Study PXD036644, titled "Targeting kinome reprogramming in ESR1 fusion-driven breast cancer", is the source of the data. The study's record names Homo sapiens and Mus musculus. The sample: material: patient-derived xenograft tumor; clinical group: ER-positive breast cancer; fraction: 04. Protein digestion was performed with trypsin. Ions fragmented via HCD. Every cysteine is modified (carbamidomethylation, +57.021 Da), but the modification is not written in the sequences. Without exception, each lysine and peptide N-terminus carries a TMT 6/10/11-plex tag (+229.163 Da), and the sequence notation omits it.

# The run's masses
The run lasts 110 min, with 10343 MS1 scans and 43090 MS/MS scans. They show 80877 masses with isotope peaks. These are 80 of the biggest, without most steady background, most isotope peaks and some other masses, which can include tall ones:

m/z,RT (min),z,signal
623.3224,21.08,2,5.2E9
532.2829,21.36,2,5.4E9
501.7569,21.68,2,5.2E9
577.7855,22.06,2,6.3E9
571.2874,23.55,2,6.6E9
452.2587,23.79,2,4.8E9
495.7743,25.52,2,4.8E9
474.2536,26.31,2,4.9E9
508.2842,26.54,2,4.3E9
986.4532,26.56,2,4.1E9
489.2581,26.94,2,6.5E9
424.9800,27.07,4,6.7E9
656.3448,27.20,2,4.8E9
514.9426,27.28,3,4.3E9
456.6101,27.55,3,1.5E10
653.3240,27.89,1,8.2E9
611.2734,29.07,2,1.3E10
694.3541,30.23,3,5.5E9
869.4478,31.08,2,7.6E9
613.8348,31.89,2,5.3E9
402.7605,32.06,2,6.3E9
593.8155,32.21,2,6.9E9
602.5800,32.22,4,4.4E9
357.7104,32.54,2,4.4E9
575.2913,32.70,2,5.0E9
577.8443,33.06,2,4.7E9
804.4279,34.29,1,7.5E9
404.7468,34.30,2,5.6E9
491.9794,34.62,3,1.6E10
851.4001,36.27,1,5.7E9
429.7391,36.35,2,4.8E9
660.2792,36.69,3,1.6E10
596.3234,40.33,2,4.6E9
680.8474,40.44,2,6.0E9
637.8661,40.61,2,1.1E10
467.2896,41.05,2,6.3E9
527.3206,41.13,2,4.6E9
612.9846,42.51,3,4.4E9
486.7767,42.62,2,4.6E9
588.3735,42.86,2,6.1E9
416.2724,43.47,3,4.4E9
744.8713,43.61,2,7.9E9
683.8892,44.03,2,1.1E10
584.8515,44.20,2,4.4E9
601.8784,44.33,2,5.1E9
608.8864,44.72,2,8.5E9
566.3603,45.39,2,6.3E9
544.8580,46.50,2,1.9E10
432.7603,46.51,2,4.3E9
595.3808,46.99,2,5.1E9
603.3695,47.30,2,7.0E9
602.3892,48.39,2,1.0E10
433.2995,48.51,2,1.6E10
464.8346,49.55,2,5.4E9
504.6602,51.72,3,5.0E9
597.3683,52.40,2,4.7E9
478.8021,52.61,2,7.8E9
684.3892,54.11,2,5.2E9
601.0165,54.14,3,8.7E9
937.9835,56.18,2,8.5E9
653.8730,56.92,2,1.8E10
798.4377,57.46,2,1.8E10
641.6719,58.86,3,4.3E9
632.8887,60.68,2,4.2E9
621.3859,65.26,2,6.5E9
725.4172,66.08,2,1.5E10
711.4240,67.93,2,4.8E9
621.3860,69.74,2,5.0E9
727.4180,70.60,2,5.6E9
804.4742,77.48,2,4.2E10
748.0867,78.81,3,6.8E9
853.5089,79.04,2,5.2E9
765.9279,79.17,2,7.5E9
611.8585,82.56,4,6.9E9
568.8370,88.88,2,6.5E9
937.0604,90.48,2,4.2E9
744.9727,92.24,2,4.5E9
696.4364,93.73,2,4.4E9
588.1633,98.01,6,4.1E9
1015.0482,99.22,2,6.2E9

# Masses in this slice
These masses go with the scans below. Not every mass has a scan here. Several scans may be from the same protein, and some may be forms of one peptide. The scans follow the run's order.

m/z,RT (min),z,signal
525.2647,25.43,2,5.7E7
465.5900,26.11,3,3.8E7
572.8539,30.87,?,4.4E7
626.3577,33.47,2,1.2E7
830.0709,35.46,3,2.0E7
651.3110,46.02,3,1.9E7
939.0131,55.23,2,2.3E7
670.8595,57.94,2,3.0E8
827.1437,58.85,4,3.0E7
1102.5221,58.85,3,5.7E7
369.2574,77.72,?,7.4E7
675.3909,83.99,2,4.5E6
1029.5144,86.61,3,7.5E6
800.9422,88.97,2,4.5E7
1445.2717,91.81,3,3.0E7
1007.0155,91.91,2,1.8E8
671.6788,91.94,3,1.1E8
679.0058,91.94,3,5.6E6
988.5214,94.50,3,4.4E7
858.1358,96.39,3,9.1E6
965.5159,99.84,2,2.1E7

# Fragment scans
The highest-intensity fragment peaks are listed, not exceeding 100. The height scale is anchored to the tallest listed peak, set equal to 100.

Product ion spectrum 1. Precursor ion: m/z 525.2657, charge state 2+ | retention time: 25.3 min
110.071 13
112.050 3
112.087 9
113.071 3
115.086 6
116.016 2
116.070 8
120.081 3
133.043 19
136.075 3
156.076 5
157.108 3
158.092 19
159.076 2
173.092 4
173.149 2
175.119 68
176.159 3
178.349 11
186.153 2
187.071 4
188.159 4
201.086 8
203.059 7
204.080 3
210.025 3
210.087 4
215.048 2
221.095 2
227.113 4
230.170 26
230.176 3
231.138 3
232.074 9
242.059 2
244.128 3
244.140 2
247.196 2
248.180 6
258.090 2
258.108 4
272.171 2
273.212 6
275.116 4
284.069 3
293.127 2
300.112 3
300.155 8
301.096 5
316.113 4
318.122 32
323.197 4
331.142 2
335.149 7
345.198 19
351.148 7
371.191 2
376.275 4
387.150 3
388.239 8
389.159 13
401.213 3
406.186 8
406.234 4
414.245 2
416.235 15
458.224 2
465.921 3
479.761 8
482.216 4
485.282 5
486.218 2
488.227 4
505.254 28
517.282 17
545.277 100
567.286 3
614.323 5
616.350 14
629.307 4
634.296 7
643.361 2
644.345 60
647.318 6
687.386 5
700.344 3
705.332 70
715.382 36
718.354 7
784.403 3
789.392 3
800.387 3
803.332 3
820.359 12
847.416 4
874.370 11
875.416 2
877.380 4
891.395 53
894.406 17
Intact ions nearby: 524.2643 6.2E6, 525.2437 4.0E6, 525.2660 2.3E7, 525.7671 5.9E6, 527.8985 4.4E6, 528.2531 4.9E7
Candidates:
1. DAEVACR: very strong, 99%
Protein: Soluble scavenger receptor cysteine-rich domain-containing protein SSC5D (Ssc5d, Q8BV57, Mus musculus)
Peak annotations: 112.087 immonium R-17; 133.043 immonium C(cam); 157.108 y1-18; 158.092 y1-17; 173.092 int(AE-28); 175.119 y1; 201.086 int(AE); 204.080 int(AC-28); 230.170 tag ion; 232.074 int(AC); 300.155 int(AEV); 318.122 y2-17; 331.142 int(VAC); 335.149 y2; 345.198 b1; 371.191 int(AEVA); 388.239 a2; 389.159 y3-17; 406.186 y3; 416.235 b2; 488.227 y4-17; 505.254 y4; 517.282 a3; 545.277 b3; 616.350 a4; 634.296 y5; 644.345 b4; 687.386 a5; 705.332 y6; 715.382 b5; 847.416 a6; 875.416 b6

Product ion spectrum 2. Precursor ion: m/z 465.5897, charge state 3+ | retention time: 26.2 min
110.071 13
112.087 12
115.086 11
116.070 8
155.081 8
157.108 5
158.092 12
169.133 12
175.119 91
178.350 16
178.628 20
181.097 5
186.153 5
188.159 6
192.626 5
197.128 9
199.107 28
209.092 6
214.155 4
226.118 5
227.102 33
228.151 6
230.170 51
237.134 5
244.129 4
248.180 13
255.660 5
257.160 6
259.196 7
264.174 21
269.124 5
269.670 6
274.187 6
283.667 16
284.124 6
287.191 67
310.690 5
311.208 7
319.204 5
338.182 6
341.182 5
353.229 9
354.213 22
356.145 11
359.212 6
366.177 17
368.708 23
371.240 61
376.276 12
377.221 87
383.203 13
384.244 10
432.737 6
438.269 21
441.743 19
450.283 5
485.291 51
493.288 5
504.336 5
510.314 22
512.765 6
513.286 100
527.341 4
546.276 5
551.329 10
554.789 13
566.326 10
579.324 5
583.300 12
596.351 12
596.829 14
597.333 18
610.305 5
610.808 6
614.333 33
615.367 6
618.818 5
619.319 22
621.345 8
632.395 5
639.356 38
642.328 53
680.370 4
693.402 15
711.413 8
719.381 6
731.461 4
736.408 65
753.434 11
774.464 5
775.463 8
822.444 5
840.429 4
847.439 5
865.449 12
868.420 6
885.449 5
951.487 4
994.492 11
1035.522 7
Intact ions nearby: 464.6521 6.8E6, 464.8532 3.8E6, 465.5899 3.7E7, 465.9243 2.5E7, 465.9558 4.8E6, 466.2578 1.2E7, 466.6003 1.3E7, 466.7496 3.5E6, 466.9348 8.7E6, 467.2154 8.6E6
Candidates:
1. GPEEPERPVR: very strong, 99%
Protein: Protein TASOR (TASOR, Q9UK61, Homo sapiens)
Peak annotations: 112.087 immonium R-17; 157.108 y1-18; 158.092 y1-17; 169.133 int(PV-28); 175.119 y1; 197.128 int(PV); 199.107 int(PE-28); 209.092 int(PE-18); 227.102 int(PE); 230.170 tag ion; 255.660 y4-17^2; 257.160 y2-17; 259.196 a1; 264.174 y4^2; 274.187 y2; 287.191 b1; 353.229 y3-18; 354.213 y3-17; 356.145 int(PEE); 368.708 y6-17^2; 371.240 y3; 377.221 y6^2; 383.203 int(PER); 384.244 b2; 432.737 y7-18^2; 441.743 y7^2; 485.291 a3; 510.314 y4-17; 512.765 b7^2; 513.286 b3; 527.341 y4; 546.276 y9-17^2; 554.789 y9^2; 579.324 int(PERPV); 614.333 a4; 639.356 y5-17; 642.328 b4; 736.408 y6-17; 753.434 y6; 840.429 a6; 865.449 y7-17; 868.420 b6; 994.492 y8-17

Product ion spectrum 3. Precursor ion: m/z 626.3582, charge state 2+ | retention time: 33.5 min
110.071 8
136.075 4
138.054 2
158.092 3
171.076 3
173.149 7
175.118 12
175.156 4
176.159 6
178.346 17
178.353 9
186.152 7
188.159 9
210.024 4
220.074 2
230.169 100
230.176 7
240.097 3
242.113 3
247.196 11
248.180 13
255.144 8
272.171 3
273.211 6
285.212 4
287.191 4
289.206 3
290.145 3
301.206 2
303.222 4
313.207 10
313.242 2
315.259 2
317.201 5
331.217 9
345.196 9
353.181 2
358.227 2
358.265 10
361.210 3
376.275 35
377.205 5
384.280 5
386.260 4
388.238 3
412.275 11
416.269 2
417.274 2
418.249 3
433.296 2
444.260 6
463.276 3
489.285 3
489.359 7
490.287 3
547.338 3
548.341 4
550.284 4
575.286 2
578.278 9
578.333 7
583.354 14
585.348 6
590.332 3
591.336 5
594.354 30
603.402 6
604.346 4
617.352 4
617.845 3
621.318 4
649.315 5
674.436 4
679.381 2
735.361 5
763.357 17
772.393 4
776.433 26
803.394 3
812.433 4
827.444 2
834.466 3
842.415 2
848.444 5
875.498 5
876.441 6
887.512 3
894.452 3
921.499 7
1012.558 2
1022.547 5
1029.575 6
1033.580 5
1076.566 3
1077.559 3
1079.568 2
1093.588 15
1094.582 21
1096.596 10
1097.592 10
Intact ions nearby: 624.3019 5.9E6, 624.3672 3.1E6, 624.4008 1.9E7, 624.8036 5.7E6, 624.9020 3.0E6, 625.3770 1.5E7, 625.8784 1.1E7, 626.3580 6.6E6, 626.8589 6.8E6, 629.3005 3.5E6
Candidates:
1. TSCANLK: very strong, 99%
Protein: Rap guanine nucleotide exchange factor 2 (RAPGEF2, Q9Y4G8, Homo sapiens)
Peak annotations: 230.169 tag ion; 303.222 a1; 331.217 b1; 358.265 y1-18; 376.275 y1; 418.249 b2; 489.359 y2; 550.284 a3; 578.278 b3; 603.402 y3; 617.352 precursor-18^2; 617.845 precursor-17^2; 621.318 a4; 649.315 b4; 674.436 y4; 735.361 a5; 763.357 b5; 834.466 y5; 848.444 a6; 876.441 b6; 921.499 y6

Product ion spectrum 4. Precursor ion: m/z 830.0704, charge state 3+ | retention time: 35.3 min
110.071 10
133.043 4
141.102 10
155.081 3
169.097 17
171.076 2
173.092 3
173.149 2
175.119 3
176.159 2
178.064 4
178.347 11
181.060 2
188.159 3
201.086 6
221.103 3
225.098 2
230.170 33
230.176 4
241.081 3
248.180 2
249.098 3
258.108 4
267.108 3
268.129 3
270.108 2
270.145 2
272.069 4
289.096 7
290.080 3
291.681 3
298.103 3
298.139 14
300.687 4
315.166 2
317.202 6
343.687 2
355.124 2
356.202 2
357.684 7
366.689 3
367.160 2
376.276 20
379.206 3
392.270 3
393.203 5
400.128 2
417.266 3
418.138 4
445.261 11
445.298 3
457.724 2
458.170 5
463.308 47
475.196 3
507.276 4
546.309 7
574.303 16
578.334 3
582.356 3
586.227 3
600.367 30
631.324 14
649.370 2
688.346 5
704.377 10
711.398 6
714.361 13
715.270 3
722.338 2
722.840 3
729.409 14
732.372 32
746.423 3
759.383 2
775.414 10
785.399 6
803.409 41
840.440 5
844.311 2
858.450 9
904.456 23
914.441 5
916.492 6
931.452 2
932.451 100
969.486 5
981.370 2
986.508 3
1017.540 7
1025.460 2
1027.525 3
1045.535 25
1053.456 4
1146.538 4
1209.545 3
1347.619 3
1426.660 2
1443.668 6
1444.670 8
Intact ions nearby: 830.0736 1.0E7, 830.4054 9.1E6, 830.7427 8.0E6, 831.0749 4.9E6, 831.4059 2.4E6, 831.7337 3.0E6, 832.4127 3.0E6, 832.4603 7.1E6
Candidates:
1. SQEGTAEIPAECQEEHSK: very strong, 99%
Protein: 182 kDa tankyrase-1-binding protein (Tnks1bp1, P58871, Mus musculus)
Peak annotations: 110.071 immonium H; 133.043 immonium C(cam); 141.102 int(PA-28); 155.081 int(TA-18); 169.097 int(PA); 173.092 int(TA); 201.086 int(AE); 225.098 int(HS); 230.170 tag ion; 249.098 int(EH-18); 258.108 int(QE); 267.108 int(EH); 272.069 int(EC-18); 289.096 int(CQ); 290.080 int(EC); 291.681 y3-18^2; 298.139 int(PAE); 300.687 y3^2; 317.202 b1; 356.202 y4-18^2; 376.276 y1; 400.128 int(ECQ-18); 417.266 a2; 418.138 int(ECQ); 445.261 b2; 445.298 y2-18; 458.170 int(PAEC); 463.308 y2; 546.309 a3; 574.303 b3; 582.356 y3-18; 586.227 int(PAECQ); 600.367 y3; 631.324 b4; 704.377 a5; 711.398 y4-18; 714.361 b5-18; 715.270 int(PAECQE); 722.338 y10^2; 722.840 y10^2 13C; 729.409 y4; 732.372 b5; 775.414 a6; 785.399 b6-18; 803.409 b6; 840.440 y5-18; 858.450 y5; 904.456 a7; 914.441 b7-18; 932.451 b7; 969.486 y6-17; 986.508 y6; 1017.540 a8; 1027.525 b8-18; 1045.535 b8; 1146.538 y7; 1443.668 y10; 1444.670 y10 13C

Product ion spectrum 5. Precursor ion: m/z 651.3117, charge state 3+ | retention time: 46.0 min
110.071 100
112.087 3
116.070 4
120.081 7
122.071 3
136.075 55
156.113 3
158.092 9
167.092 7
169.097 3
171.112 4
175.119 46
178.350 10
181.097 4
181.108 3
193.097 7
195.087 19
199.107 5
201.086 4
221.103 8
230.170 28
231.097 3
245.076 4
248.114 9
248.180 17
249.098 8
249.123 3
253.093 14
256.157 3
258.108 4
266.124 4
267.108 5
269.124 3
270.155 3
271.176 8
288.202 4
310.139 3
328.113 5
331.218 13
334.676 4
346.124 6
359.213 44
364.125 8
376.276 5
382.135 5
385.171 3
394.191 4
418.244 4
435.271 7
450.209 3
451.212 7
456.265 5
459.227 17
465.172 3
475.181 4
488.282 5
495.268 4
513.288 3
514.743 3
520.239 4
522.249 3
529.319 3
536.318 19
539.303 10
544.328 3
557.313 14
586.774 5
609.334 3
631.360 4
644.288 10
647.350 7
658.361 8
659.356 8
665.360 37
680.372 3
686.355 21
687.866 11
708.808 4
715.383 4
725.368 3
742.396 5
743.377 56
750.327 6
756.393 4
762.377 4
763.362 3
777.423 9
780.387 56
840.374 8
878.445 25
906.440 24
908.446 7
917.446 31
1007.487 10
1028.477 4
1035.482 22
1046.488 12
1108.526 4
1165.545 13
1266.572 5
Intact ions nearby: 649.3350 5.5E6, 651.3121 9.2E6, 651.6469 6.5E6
Candidates:
1. EPTEGYEHDETFLR: very strong, 99%
Protein: Multifunctional methyltransferase subunit TRM112-like protein (Trmt112, Q9DCG9, Mus musculus)
Peak annotations: 110.071 immonium H; 112.087 immonium R-17; 120.081 immonium F; 136.075 immonium Y; 158.092 y1-17; 171.112 int(PT-28); 175.119 y1; 181.097 int(PT-18); 199.107 int(PT); 230.170 tag ion; 231.097 int(TE); 245.076 int(DE); 249.098 int(EH-18); 249.123 int(TF); 253.093 int(HD); 267.108 int(EH); 271.176 y2-17; 288.202 y2; 328.113 int(DET-18); 331.218 a1; 346.124 int(DET); 359.213 b1; 364.125 int(EHD-18); 382.135 int(EHD); 385.171 int(PTEG); 418.244 y3-17; 435.271 y3; 456.265 b2; 459.227 y7^2; 514.743 y8-18^2; 529.319 a3; 536.318 y4; 539.303 b3-18; 557.313 b3; 586.774 b8^2; 644.288 b9^2; 647.350 y5-18; 658.361 a4; 665.360 y5; 686.355 b4; 708.808 b10^2; 715.383 a5; 725.368 b5-18; 743.377 b5; 750.327 b11-18^2; 762.377 y6-18; 763.362 y6-17; 780.387 y6; 878.445 a6; 906.440 b6; 917.446 y7; 1007.487 a7; 1028.477 y8-18; 1035.482 b7; 1046.488 y8; 1266.572 y10

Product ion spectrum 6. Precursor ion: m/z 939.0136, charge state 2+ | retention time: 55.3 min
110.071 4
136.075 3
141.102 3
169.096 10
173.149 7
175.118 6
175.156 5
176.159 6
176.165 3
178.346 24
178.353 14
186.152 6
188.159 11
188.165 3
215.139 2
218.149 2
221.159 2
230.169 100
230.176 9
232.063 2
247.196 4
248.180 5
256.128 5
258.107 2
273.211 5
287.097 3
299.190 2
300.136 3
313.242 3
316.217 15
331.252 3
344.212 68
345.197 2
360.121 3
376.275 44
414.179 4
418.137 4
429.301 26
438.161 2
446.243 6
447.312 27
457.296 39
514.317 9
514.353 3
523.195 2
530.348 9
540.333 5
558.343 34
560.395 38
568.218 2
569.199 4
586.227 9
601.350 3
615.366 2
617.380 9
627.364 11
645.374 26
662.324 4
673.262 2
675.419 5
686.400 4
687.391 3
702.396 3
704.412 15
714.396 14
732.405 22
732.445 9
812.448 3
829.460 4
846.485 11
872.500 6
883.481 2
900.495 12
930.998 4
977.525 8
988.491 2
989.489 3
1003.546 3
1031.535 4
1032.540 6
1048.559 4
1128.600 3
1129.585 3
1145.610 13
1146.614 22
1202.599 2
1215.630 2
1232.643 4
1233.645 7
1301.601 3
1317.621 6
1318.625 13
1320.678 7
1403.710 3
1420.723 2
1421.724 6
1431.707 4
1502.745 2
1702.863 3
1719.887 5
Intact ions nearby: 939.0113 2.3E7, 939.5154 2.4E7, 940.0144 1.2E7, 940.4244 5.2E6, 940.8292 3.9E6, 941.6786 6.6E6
Candidates:
1. NLTSSPAMNGDLAK: very strong, 99%
Protein: 182 kDa tankyrase-1-binding protein (Tnks1bp1, P58871, Mus musculus)
Peak annotations: 141.102 int(PA-28); 169.096 int(PA); 215.139 int(LT); 230.169 tag ion; 256.128 int(SPA); 287.097 int(NGD); 300.136 int(PAM); 316.217 a1; 344.212 b1; 376.275 y1; 414.179 int(PAMN); 418.137 int(MNGD); 429.301 a2; 447.312 y2; 457.296 b2; 530.348 a3; 540.333 b3-18; 558.343 b3; 560.395 y3; 586.227 int(PAMNGD); 617.380 a4; 627.364 b4-18; 645.374 b4; 675.419 y4; 704.412 a5; 714.396 b5-18; 732.405 b5; 732.445 y5; 829.460 b6; 846.485 y6; 872.500 a7; 900.495 b7; 977.525 y7; 1003.546 a8; 1031.535 b8; 1048.559 y8; 1145.610 y9; 1202.599 b10; 1215.630 y10-17; 1232.643 y10; 1317.621 b11; 1403.710 y12-17; 1420.723 y12

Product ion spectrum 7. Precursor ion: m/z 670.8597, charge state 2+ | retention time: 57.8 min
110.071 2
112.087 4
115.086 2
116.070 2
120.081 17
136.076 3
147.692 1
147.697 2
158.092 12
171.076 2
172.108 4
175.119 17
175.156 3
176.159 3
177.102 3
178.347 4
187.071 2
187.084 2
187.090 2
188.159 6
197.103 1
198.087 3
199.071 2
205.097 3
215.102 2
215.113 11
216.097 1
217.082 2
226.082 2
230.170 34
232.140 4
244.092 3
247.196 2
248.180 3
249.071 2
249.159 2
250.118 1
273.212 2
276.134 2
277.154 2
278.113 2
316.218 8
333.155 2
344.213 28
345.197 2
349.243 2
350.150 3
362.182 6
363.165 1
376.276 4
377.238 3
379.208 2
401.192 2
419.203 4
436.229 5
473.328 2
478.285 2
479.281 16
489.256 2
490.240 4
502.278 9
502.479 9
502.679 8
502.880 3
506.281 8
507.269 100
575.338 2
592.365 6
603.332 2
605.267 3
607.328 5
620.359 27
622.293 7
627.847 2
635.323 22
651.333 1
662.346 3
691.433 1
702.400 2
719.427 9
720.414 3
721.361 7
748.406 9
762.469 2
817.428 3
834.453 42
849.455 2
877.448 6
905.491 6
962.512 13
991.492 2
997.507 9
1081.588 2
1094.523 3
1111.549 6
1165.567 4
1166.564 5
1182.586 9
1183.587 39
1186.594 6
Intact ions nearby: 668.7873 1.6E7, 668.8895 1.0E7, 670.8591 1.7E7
Candidates:
1. NYIVDAGFGR: very strong, 98%
Protein: Arylamine N-acetyltransferase 1 (NAT1, P18440, Homo sapiens)
Peak annotations: 112.087 immonium R-17; 120.081 immonium F; 136.076 immonium Y; 158.092 y1-17; 175.119 y1; 177.102 int(GF-28); 187.071 int(DA); 205.097 int(GF); 215.102 int(VD); 215.113 y2-17; 230.170 tag ion; 232.140 y2; 244.092 int(DAG); 249.159 int(YI-28); 276.134 int(AGF); 277.154 int(YI); 316.218 a1; 333.155 int(AGFG); 344.213 b1; 362.182 y3-17; 379.208 y3; 419.203 y4-17; 436.229 y4; 479.281 a2; 490.240 y5-17; 592.365 a3; 603.332 b3-17; 605.267 y6-17; 620.359 b3; 622.293 y6; 662.346 precursor-17^2; 691.433 a4; 702.400 b4-17; 719.427 b4; 721.361 y7; 817.428 b5-17; 834.453 b5; 905.491 b6; 962.512 b7; 997.507 y9

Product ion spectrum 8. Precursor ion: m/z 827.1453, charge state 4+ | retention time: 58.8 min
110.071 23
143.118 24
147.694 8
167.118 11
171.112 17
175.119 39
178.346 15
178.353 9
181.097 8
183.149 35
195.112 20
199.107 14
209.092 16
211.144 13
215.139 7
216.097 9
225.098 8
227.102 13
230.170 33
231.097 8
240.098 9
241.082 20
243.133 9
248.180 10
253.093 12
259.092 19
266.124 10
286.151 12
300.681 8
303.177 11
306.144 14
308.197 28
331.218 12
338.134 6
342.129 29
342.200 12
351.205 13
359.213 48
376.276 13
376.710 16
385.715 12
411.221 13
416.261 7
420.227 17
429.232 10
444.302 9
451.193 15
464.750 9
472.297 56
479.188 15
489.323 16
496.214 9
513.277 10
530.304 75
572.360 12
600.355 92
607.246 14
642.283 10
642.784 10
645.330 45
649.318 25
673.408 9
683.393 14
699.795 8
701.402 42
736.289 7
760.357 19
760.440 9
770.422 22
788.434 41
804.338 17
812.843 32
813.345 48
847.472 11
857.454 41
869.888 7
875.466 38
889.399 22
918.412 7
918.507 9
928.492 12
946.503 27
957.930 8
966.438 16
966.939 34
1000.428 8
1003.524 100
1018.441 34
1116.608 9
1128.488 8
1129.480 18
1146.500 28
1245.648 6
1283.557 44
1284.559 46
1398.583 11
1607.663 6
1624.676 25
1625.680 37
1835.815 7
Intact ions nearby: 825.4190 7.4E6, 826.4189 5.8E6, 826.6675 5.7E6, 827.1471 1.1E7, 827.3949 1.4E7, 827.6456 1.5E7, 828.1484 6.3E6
Candidates:
1. ELQTSSAGLEEPPLPEDHQEEDDNLQR: very strong, 99%
Protein: Evolutionarily conserved signaling intermediate in Toll pathway, mitochondrial (ECSIT, Q9BQ95, Homo sapiens)
Peak annotations: 110.071 immonium H; 143.118 int(GL-28); 167.118 int(PP-28); 171.112 int(GL); 175.119 y1; 183.149 int(PL-28); 195.112 int(PP); 199.107 int(EP-28); 209.092 int(EP-18); 211.144 int(PL); 215.139 int(LE-28); 216.097 int(SAG); 225.098 int(DH-28); 227.102 int(EP); 230.170 tag ion; 231.097 int(EE-28); 241.082 int(EE-18); 243.133 int(LE); 253.093 int(DH); 259.092 int(EE); 266.124 int(HQ); 286.151 y2-17; 303.177 y2; 308.197 int(PPL); 331.218 a1; 342.129 int(PED); 359.213 b1; 416.261 y3; 444.302 a2; 472.297 b2; 479.188 int(PEDH); 513.277 y4-17; 530.304 y4; 572.360 a3; 600.355 b3; 607.246 int(PEDHQ); 642.283 y10^2; 642.784 y10^2 13C; 645.330 y5; 649.318 int(PPLPED); 673.408 a4; 683.393 b4-18; 699.795 y11^2; 701.402 b4; 736.289 int(PEDHQE); 760.357 y6; 760.440 a5; 770.422 b5-18; 788.434 b5; 804.338 y13-17^2; 812.843 y13^2; 813.345 y13^2 13C; 847.472 a6; 857.454 b6-18; 875.466 b6; 889.399 y7; 918.507 a7; 928.492 b7-18; 946.503 b7; 957.930 y16-17^2; 966.438 y16^2; 966.939 y16^2 13C; 1000.428 y8-18; 1003.524 b8; 1018.441 y8; 1116.608 b9; 1128.488 y9-18; 1129.480 y9-17; 1146.500 y9; 1245.648 b10; 1283.557 y10; 1284.559 y10 13C; 1398.583 y11; 1607.663 y13-17; 1624.676 y13; 1625.680 y13 13C

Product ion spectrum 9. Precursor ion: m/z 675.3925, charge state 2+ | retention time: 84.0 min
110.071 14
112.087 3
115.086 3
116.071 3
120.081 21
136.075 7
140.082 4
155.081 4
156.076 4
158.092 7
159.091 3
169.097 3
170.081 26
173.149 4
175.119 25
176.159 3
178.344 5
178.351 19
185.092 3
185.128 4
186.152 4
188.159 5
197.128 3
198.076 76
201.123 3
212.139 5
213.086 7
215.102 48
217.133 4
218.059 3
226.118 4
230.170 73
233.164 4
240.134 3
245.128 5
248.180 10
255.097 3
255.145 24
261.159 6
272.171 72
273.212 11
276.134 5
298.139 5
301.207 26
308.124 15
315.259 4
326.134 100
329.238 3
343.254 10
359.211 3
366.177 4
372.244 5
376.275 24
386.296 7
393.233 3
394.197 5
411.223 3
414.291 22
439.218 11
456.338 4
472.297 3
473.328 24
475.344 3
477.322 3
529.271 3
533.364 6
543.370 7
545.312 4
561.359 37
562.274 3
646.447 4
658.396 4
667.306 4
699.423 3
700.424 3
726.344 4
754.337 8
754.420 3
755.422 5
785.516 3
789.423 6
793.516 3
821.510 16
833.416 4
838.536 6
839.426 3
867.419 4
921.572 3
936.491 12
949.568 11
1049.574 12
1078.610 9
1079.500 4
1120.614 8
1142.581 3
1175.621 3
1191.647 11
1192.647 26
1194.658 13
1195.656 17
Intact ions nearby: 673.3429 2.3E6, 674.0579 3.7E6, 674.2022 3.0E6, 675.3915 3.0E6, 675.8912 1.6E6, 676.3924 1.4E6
Candidates:
1. ALFLFQEPR: very strong, 99%
Protein: Protein TASOR (TASOR, Q9UK61, Homo sapiens)
Peak annotations: 112.087 immonium R-17; 120.081 immonium F; 158.092 y1-17; 175.119 y1; 230.170 tag ion; 255.145 y2-17; 272.171 y2; 273.212 a1; 301.207 b1; 386.296 a2; 414.291 b2; 529.271 y4; 533.364 a3; 561.359 b3; 789.423 y6; 793.516 a5; 821.510 b5; 921.572 a6; 936.491 y7; 949.568 b6; 1049.574 y8; 1078.610 b7

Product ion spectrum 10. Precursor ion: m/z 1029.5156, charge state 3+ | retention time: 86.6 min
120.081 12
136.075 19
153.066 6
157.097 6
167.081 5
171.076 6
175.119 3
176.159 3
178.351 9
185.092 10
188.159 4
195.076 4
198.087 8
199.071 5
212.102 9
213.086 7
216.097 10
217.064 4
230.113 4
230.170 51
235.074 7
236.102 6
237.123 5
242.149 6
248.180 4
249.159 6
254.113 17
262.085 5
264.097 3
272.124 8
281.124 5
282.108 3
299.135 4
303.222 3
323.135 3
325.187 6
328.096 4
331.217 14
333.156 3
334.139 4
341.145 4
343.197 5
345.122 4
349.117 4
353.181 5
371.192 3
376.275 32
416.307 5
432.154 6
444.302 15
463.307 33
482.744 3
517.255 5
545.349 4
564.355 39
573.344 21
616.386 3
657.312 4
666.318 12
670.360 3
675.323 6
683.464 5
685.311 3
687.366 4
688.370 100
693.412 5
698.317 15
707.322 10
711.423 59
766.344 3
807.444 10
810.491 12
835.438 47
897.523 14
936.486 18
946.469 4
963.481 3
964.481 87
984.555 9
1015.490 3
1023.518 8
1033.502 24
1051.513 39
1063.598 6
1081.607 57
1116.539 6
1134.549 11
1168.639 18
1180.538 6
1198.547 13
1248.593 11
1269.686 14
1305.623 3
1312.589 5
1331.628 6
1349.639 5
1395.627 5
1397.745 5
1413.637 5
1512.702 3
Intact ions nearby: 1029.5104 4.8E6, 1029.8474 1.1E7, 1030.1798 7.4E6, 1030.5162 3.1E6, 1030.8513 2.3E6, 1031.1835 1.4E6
Candidates:
1. TIEDFESM[+15.9949]NTYLQTSPSSVFTSK: very strong, 99%
Protein: Arylamine N-acetyltransferase 1 (NAT1, P18440, Homo sapiens)
Peak annotations: 120.081 immonium F; 136.075 immonium Y; 157.097 int(SP-28); 167.081 int(SP-18); 185.092 int(SP); 198.087 int(NT-18); 212.102 int(QT-18); 216.097 int(NT); 217.064 int(SM[+15.9949]-18); 230.113 int(QT); 230.170 tag ion; 235.074 int(SM[+15.9949]); 242.149 int(LQ); 254.113 int(SPS-18); 262.085 int(M[+15.9949]N); 272.124 int(SPS); 303.222 a1; 325.187 int(LQT-18); 331.217 b1; 343.197 int(LQT); 349.117 int(SM[+15.9949]N); 371.192 int(PSSV); 376.275 y1; 416.307 a2; 444.302 b2; 463.307 y2; 545.349 a3; 564.355 y3; 573.344 b3; 670.360 b4-18; 688.370 b4; 693.412 y4-18; 711.423 y4; 807.444 a5; 810.491 y5; 835.438 b5; 897.523 y6; 936.486 y15-17^2; 946.469 b6-18; 964.481 b6; 984.555 y7; 1023.518 precursor-18^3; 1033.502 b7-18; 1051.513 b7; 1063.598 y8-18; 1081.607 y8; 1134.549 b8-64; 1168.639 y9; 1180.538 b8-18; 1198.547 b8; 1248.593 y20-18^2; 1269.686 y10; 1312.589 b9; 1349.639 b10-64; 1395.627 b10-18; 1397.745 y11; 1413.637 b10; 1512.702 b11-64

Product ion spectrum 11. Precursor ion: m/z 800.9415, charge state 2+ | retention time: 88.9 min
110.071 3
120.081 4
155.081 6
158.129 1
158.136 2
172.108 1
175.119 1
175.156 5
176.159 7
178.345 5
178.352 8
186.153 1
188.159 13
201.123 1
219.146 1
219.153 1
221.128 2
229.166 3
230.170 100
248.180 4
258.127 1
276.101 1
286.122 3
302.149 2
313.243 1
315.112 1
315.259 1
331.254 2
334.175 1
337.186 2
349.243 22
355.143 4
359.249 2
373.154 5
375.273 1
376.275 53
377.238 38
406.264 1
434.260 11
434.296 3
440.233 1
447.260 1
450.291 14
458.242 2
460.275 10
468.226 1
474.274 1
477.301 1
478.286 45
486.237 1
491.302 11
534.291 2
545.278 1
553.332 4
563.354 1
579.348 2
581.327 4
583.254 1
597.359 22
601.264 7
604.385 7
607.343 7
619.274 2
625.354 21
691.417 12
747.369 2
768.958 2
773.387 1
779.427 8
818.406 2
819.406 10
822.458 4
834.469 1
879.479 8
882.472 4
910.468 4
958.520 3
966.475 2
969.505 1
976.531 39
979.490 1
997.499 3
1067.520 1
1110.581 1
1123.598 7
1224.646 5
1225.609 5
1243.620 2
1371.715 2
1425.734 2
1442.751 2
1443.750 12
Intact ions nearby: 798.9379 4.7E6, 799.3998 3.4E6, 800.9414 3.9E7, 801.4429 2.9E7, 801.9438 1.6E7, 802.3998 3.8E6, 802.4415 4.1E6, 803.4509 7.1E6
Candidates:
1. FTFPGMSLDK: very strong, 99%
Protein: Tumor protein p63-regulated gene 1 protein (TPRG1, Q6ZUI0, Homo sapiens)
Peak annotations: 120.081 immonium F; 155.081 int(PG); 201.123 int(SL); 230.170 tag ion; 276.101 int(GMS); 286.122 int(PGM); 302.149 int(FPG); 349.243 a1; 359.249 y1-17; 373.154 int(PGMS); 376.275 y1; 377.238 b1; 450.291 a2; 460.275 b2-18; 474.274 y2-17; 478.286 b2; 486.237 int(PGMSL); 491.302 y2; 597.359 a3; 601.264 int(PGMSLD); 604.385 y3; 607.343 b3-18; 625.354 b3; 691.417 y4; 779.427 b5; 822.458 y5; 879.479 y6; 882.472 a6; 910.468 b6; 958.520 y7-18; 969.505 a7; 976.531 y7; 979.490 b7-18; 997.499 b7; 1110.581 b8; 1123.598 y8; 1224.646 y9; 1225.609 b9

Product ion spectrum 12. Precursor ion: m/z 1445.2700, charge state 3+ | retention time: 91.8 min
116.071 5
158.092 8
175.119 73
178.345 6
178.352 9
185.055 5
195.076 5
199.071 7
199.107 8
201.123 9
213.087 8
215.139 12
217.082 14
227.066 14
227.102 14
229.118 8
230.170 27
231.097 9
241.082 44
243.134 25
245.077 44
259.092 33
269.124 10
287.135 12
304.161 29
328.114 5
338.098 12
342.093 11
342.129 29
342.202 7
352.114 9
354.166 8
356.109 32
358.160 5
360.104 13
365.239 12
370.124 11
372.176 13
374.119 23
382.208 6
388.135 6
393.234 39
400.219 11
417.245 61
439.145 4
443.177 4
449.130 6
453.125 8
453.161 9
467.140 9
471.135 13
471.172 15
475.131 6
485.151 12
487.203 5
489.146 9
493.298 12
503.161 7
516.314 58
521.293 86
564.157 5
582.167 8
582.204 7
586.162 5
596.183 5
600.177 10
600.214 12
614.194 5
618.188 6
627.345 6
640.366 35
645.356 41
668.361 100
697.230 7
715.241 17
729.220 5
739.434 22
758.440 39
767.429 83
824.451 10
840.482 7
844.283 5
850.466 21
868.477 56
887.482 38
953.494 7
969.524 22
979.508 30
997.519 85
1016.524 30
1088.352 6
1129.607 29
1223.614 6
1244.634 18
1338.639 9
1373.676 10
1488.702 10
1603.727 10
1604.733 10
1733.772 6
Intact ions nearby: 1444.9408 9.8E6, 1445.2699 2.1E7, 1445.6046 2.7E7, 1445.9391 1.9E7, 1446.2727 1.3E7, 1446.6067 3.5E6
Candidates:
1. YQFVTEPEDEEDEEDEEEEEDDEDLEELEVLER selected as M+1: very strong, 99%
Protein: Reticulon-4 (Rtn4, Q99P72, Mus musculus)
Peak annotations: 158.092 y1-17; 175.119 y1; 199.107 int(EP-28); 201.123 int(VT); 213.087 int(TE-18); 215.139 int(LE-28); 217.082 int(ED-28); 227.066 int(ED-18); 227.102 int(EP); 229.118 int(DL); 230.170 tag ion; 231.097 int(TE); 241.082 int(EE-18); 243.134 int(LE); 245.077 int(ED); 259.092 int(EE); 287.135 y2-17; 304.161 y2; 342.093 int(EDD-18); 342.129 int(PED); 342.202 int(LEV); 354.166 int(LEE-18); 356.109 int(EDE-18); 358.160 int(EDL); 360.104 int(EDD); 365.239 a1; 370.124 int(EEE-18); 372.176 int(LEE); 374.119 int(EDE); 388.135 int(EEE); 393.234 b1; 400.219 y3-17; 417.245 y3; 471.172 int(EPED); 475.131 int(DDED); 487.203 int(EDLE); 489.146 int(DEED); 493.298 a2; 503.161 int(EDEE); 516.314 y4; 521.293 b2; 600.214 int(PEDEE); 627.345 y5-18; 640.366 a3; 645.356 y5; 668.361 b3; 715.241 int(PEDEED); 739.434 a4; 758.440 y6; 767.429 b4; 840.482 a5; 850.466 b5-18; 868.477 b5; 887.482 y7; 969.524 a6; 979.508 b6-18; 997.519 b6; 1016.524 y8; 1129.607 y9; 1223.614 b8; 1244.634 y10; 1338.639 b9; 1373.676 y11; 1488.702 y12; 1603.727 y13; 1604.733 y13 13C

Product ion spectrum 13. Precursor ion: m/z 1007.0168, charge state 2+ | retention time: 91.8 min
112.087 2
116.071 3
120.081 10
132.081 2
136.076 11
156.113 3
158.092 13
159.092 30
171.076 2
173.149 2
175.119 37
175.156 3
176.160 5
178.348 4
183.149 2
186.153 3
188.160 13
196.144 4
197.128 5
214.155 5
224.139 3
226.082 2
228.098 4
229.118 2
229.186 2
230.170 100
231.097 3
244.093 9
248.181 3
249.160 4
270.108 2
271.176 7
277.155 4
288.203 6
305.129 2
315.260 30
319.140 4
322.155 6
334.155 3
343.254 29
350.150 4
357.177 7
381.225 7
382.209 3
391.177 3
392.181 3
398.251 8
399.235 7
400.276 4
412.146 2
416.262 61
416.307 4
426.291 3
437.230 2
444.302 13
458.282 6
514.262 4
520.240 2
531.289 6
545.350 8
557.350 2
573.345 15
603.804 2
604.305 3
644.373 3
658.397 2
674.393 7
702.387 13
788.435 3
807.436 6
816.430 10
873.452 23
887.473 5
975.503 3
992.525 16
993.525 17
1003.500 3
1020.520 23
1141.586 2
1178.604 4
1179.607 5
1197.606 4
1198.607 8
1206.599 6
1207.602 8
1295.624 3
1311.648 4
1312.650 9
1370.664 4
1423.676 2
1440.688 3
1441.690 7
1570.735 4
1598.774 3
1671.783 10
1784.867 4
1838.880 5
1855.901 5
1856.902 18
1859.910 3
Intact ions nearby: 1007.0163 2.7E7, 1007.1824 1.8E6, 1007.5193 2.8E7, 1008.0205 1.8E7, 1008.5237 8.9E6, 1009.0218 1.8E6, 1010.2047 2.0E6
Candidates:
1. LTEENGFWYLDQIR: very strong, 99%
Protein: Arylamine N-acetyltransferase 1 (NAT1, P18440, Homo sapiens)
Peak annotations: 112.087 immonium R-17; 120.081 immonium F; 136.076 immonium Y; 158.092 y1-17; 159.092 immonium W; 175.119 y1; 226.082 int(EN-18); 229.118 int(LD); 230.170 tag ion; 231.097 int(TE); 244.093 int(EN); 249.160 int(YL-28); 271.176 y2-17; 277.155 int(YL); 288.203 y2; 315.260 a1; 319.140 int(NGF); 322.155 int(WY-28); 334.155 int(FW); 343.254 b1; 350.150 int(WY); 357.177 int(LDQ); 391.177 int(GFW); 392.181 int(YLD); 398.251 y3-18; 399.235 y3-17; 416.262 y3; 416.307 a2; 426.291 b2-18; 444.302 b2; 514.262 y4-17; 520.240 int(YLDQ); 531.289 y4; 545.350 a3; 573.345 b3; 644.373 y5; 674.393 a4; 702.387 b4; 788.435 a5; 807.436 y6; 816.430 b5; 873.452 b6; 975.503 y7-18; 992.525 a7; 993.525 a7 13C; 1003.500 b7-17; 1020.520 b7; 1178.604 a8; 1179.607 a8 13C; 1197.606 y9; 1206.599 b8; 1207.602 b8 13C; 1311.648 y10; 1423.676 y11-17; 1440.688 y11

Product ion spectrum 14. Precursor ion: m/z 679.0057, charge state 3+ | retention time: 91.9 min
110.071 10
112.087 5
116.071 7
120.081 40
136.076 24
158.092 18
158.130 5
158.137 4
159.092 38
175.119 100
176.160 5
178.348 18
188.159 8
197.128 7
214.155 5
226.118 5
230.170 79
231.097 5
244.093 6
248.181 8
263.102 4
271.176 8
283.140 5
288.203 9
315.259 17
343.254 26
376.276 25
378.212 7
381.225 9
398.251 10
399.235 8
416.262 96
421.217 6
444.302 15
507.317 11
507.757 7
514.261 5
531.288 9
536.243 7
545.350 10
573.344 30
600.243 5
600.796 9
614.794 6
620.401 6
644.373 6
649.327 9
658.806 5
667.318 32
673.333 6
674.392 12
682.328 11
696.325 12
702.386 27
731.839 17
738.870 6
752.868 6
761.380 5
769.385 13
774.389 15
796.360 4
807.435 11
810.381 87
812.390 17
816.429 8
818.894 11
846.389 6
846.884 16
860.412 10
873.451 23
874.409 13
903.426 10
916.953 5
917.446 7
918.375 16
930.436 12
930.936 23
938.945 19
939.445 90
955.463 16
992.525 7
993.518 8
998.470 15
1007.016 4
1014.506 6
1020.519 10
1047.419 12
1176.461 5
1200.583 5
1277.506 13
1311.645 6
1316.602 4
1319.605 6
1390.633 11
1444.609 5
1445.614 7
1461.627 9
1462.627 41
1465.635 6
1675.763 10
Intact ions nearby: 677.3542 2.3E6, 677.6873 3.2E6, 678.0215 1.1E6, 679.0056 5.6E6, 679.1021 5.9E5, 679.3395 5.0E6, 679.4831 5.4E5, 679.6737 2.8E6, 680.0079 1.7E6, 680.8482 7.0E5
Candidates: no confident match

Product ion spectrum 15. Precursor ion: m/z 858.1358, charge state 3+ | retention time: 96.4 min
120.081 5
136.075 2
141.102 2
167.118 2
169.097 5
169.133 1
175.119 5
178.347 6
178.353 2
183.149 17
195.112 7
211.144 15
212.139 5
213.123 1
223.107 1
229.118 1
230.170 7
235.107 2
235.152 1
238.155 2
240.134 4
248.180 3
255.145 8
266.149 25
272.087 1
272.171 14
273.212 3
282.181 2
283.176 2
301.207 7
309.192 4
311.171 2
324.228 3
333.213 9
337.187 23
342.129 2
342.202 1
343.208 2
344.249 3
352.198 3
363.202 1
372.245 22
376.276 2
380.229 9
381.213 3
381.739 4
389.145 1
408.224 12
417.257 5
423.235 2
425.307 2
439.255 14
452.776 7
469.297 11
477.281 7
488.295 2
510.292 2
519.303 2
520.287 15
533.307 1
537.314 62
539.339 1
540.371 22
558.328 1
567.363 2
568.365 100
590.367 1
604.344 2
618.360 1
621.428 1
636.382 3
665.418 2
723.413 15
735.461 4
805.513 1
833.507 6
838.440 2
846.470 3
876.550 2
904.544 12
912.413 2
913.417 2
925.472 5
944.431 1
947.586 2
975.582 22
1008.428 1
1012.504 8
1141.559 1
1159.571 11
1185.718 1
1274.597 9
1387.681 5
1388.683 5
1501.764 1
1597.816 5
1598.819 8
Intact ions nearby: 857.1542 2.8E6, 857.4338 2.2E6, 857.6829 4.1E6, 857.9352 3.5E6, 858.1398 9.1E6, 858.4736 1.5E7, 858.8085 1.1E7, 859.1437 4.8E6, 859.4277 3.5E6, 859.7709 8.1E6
Candidates:
1. AAPVPPAAAPLLDFSSDSVPPAPR: very strong, 99%
Protein: Reticulon-4 (Rtn4, Q99P72, Mus musculus)
Peak annotations: 120.081 immonium F; 141.102 int(AP-28); 167.118 int(PP-28); 169.097 int(AP); 175.119 y1; 183.149 int(PL-28); 195.112 int(PP); 211.144 int(PL); 229.118 int(LD); 230.170 tag ion; 235.107 int(FS); 240.134 int(PAA); 255.145 y2-17; 266.149 int(PPA); 272.171 y2; 273.212 a1; 282.181 int(APL); 301.207 b1; 311.171 int(PAAA); 324.228 int(PLL); 337.187 int(PPAA); 342.202 int(LLD); 343.208 y3; 344.249 a2; 363.202 int(PPAP); 372.245 b2; 381.213 int(SVPP); 408.224 int(PPAAA); 423.235 y4-17; 439.255 int(PLLD); 469.297 b3; 520.287 y5-17; 533.307 int(PVPPAA); 537.314 y5; 540.371 a4; 568.365 b4; 636.382 y6; 665.418 b5; 723.413 y7; 805.513 a7; 833.507 b7; 838.440 y8; 876.550 a8; 904.544 b8; 925.472 y9; 947.586 a9; 975.582 b9; 1012.504 y10; 1141.559 y11-18; 1159.571 y11; 1185.718 b11; 1274.597 y12; 1387.681 y13; 1388.683 y13 13C; 1597.816 y15; 1598.819 y15 13C

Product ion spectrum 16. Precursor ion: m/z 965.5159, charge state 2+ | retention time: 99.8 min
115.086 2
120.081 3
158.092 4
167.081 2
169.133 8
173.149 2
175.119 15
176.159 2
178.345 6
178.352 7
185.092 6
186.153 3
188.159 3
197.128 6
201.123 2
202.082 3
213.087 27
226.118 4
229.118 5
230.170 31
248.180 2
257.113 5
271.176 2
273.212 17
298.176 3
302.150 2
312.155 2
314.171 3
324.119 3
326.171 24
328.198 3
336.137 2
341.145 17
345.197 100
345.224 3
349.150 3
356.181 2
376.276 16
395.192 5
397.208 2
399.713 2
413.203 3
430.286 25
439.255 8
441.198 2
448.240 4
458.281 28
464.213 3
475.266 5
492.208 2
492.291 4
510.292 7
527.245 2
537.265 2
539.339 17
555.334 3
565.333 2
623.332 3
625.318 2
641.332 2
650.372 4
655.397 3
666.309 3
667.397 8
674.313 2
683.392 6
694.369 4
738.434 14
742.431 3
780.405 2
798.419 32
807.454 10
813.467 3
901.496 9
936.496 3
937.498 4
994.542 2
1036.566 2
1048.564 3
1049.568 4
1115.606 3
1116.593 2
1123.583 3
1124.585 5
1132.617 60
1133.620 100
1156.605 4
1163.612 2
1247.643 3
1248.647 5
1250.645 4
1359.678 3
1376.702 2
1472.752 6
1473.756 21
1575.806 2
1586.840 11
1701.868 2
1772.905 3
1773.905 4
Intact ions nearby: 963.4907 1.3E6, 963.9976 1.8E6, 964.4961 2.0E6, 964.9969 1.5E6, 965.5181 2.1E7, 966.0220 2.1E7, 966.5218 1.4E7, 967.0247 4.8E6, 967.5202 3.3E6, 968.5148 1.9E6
Candidates:
1. DLPQDPVELAMFGLR: very strong, 99%
Protein: Evolutionarily conserved signaling intermediate in Toll pathway, mitochondrial (ECSIT, Q9BQ95, Homo sapiens)
Peak annotations: 120.081 immonium F; 158.092 y1-17; 175.119 y1; 230.170 tag ion; 271.176 y2-17; 312.155 int(DPV); 314.171 int(ELA); 326.171 int(PVE); 328.198 y3-17; 336.137 int(MFG); 341.145 int(PQD); 345.197 b1; 345.224 y3; 430.286 a2; 439.255 int(PVEL); 441.198 int(DPVE); 458.281 b2; 475.266 y4-17; 492.291 y4; 510.292 int(PVELA); 537.265 int(PQDPV); 555.334 b3; 623.332 y5; 641.332 int(PVELAM); 655.397 a4; 666.309 int(PQDPVE); 683.392 b4; 694.369 y6; 780.405 b5-18; 798.419 b5; 807.454 y7; 936.496 y8; 994.542 b7; 1123.583 b8; 1132.617 y10; 1247.643 y11; 1472.752 y13

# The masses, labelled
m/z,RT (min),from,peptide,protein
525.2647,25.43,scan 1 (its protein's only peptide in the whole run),DAEVACR,Ssc5d (rests on one peptide)
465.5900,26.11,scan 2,GPEEPERPVR,TASOR
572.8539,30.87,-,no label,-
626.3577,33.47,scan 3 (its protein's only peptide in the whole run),TSCANLK,RAPGEF2 (rests on one peptide)
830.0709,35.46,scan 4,SQEGTAEIPAECQEEHSK,Tnks1bp1
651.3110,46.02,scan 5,EPTEGYEHDETFLR,Trmt112
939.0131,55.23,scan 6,NLTSSPAMNGDLAK,Tnks1bp1
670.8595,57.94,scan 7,NYIVDAGFGR,NAT1
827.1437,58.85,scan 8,ELQTSSAGLEEPPLPEDHQEEDDNLQR,ECSIT
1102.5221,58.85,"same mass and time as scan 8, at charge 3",ELQTSSAGLEEPPLPEDHQEEDDNLQR,ECSIT
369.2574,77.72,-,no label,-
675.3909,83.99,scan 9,ALFLFQEPR,TASOR
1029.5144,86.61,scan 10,TIEDFESM[+15.9949]NTYLQTSPSSVFTSK,NAT1
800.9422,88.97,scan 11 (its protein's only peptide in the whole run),FTFPGMSLDK,TPRG1 (rests on one peptide)
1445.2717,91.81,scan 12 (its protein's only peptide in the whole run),YQFVTEPEDEEDEEDEEEEEDDEDLEELEVLER selected as M+1,Rtn4 (rests on one peptide)
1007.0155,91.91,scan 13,LTEENGFWYLDQIR,NAT1
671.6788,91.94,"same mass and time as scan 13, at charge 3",LTEENGFWYLDQIR,NAT1
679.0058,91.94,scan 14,no label,-
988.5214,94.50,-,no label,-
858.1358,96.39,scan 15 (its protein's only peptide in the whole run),AAPVPPAAAPLLDFSSDSVPPAPR,Rtn4 (rests on one peptide)
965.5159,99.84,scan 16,DLPQDPVELAMFGLR,ECSIT

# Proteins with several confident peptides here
- Scans 2 and 9: 2 peptides of Protein TASOR (TASOR, Q9UK61, Homo sapiens). These scans cover residues 88-97 and 492-500 of its 1670 residues.
- Scans 4 and 6: 2 peptides of 182 kDa tankyrase-1-binding protein (Tnks1bp1, P58871, Mus musculus). These scans cover residues 220-237 and 243-256 of its 1720 residues.
- Scans 7, 10 and 13: 3 peptides of Arylamine N-acetyltransferase 1 (NAT1, P18440, Homo sapiens). These scans cover residues 118-127, 152-165 and 198-220 of its 290 residues.
- Scans 8 and 16: 2 peptides of Evolutionarily conserved signaling intermediate in Toll pathway, mitochondrial (ECSIT, Q9BQ95, Homo sapiens). These scans cover residues 218-232 and 399-425 of its 431 residues.
- Scans 12 and 15: 2 peptides of Reticulon-4 (Rtn4, Q99P72, Mus musculus). These scans cover residues 26-58 and 66-89 of its 1162 residues.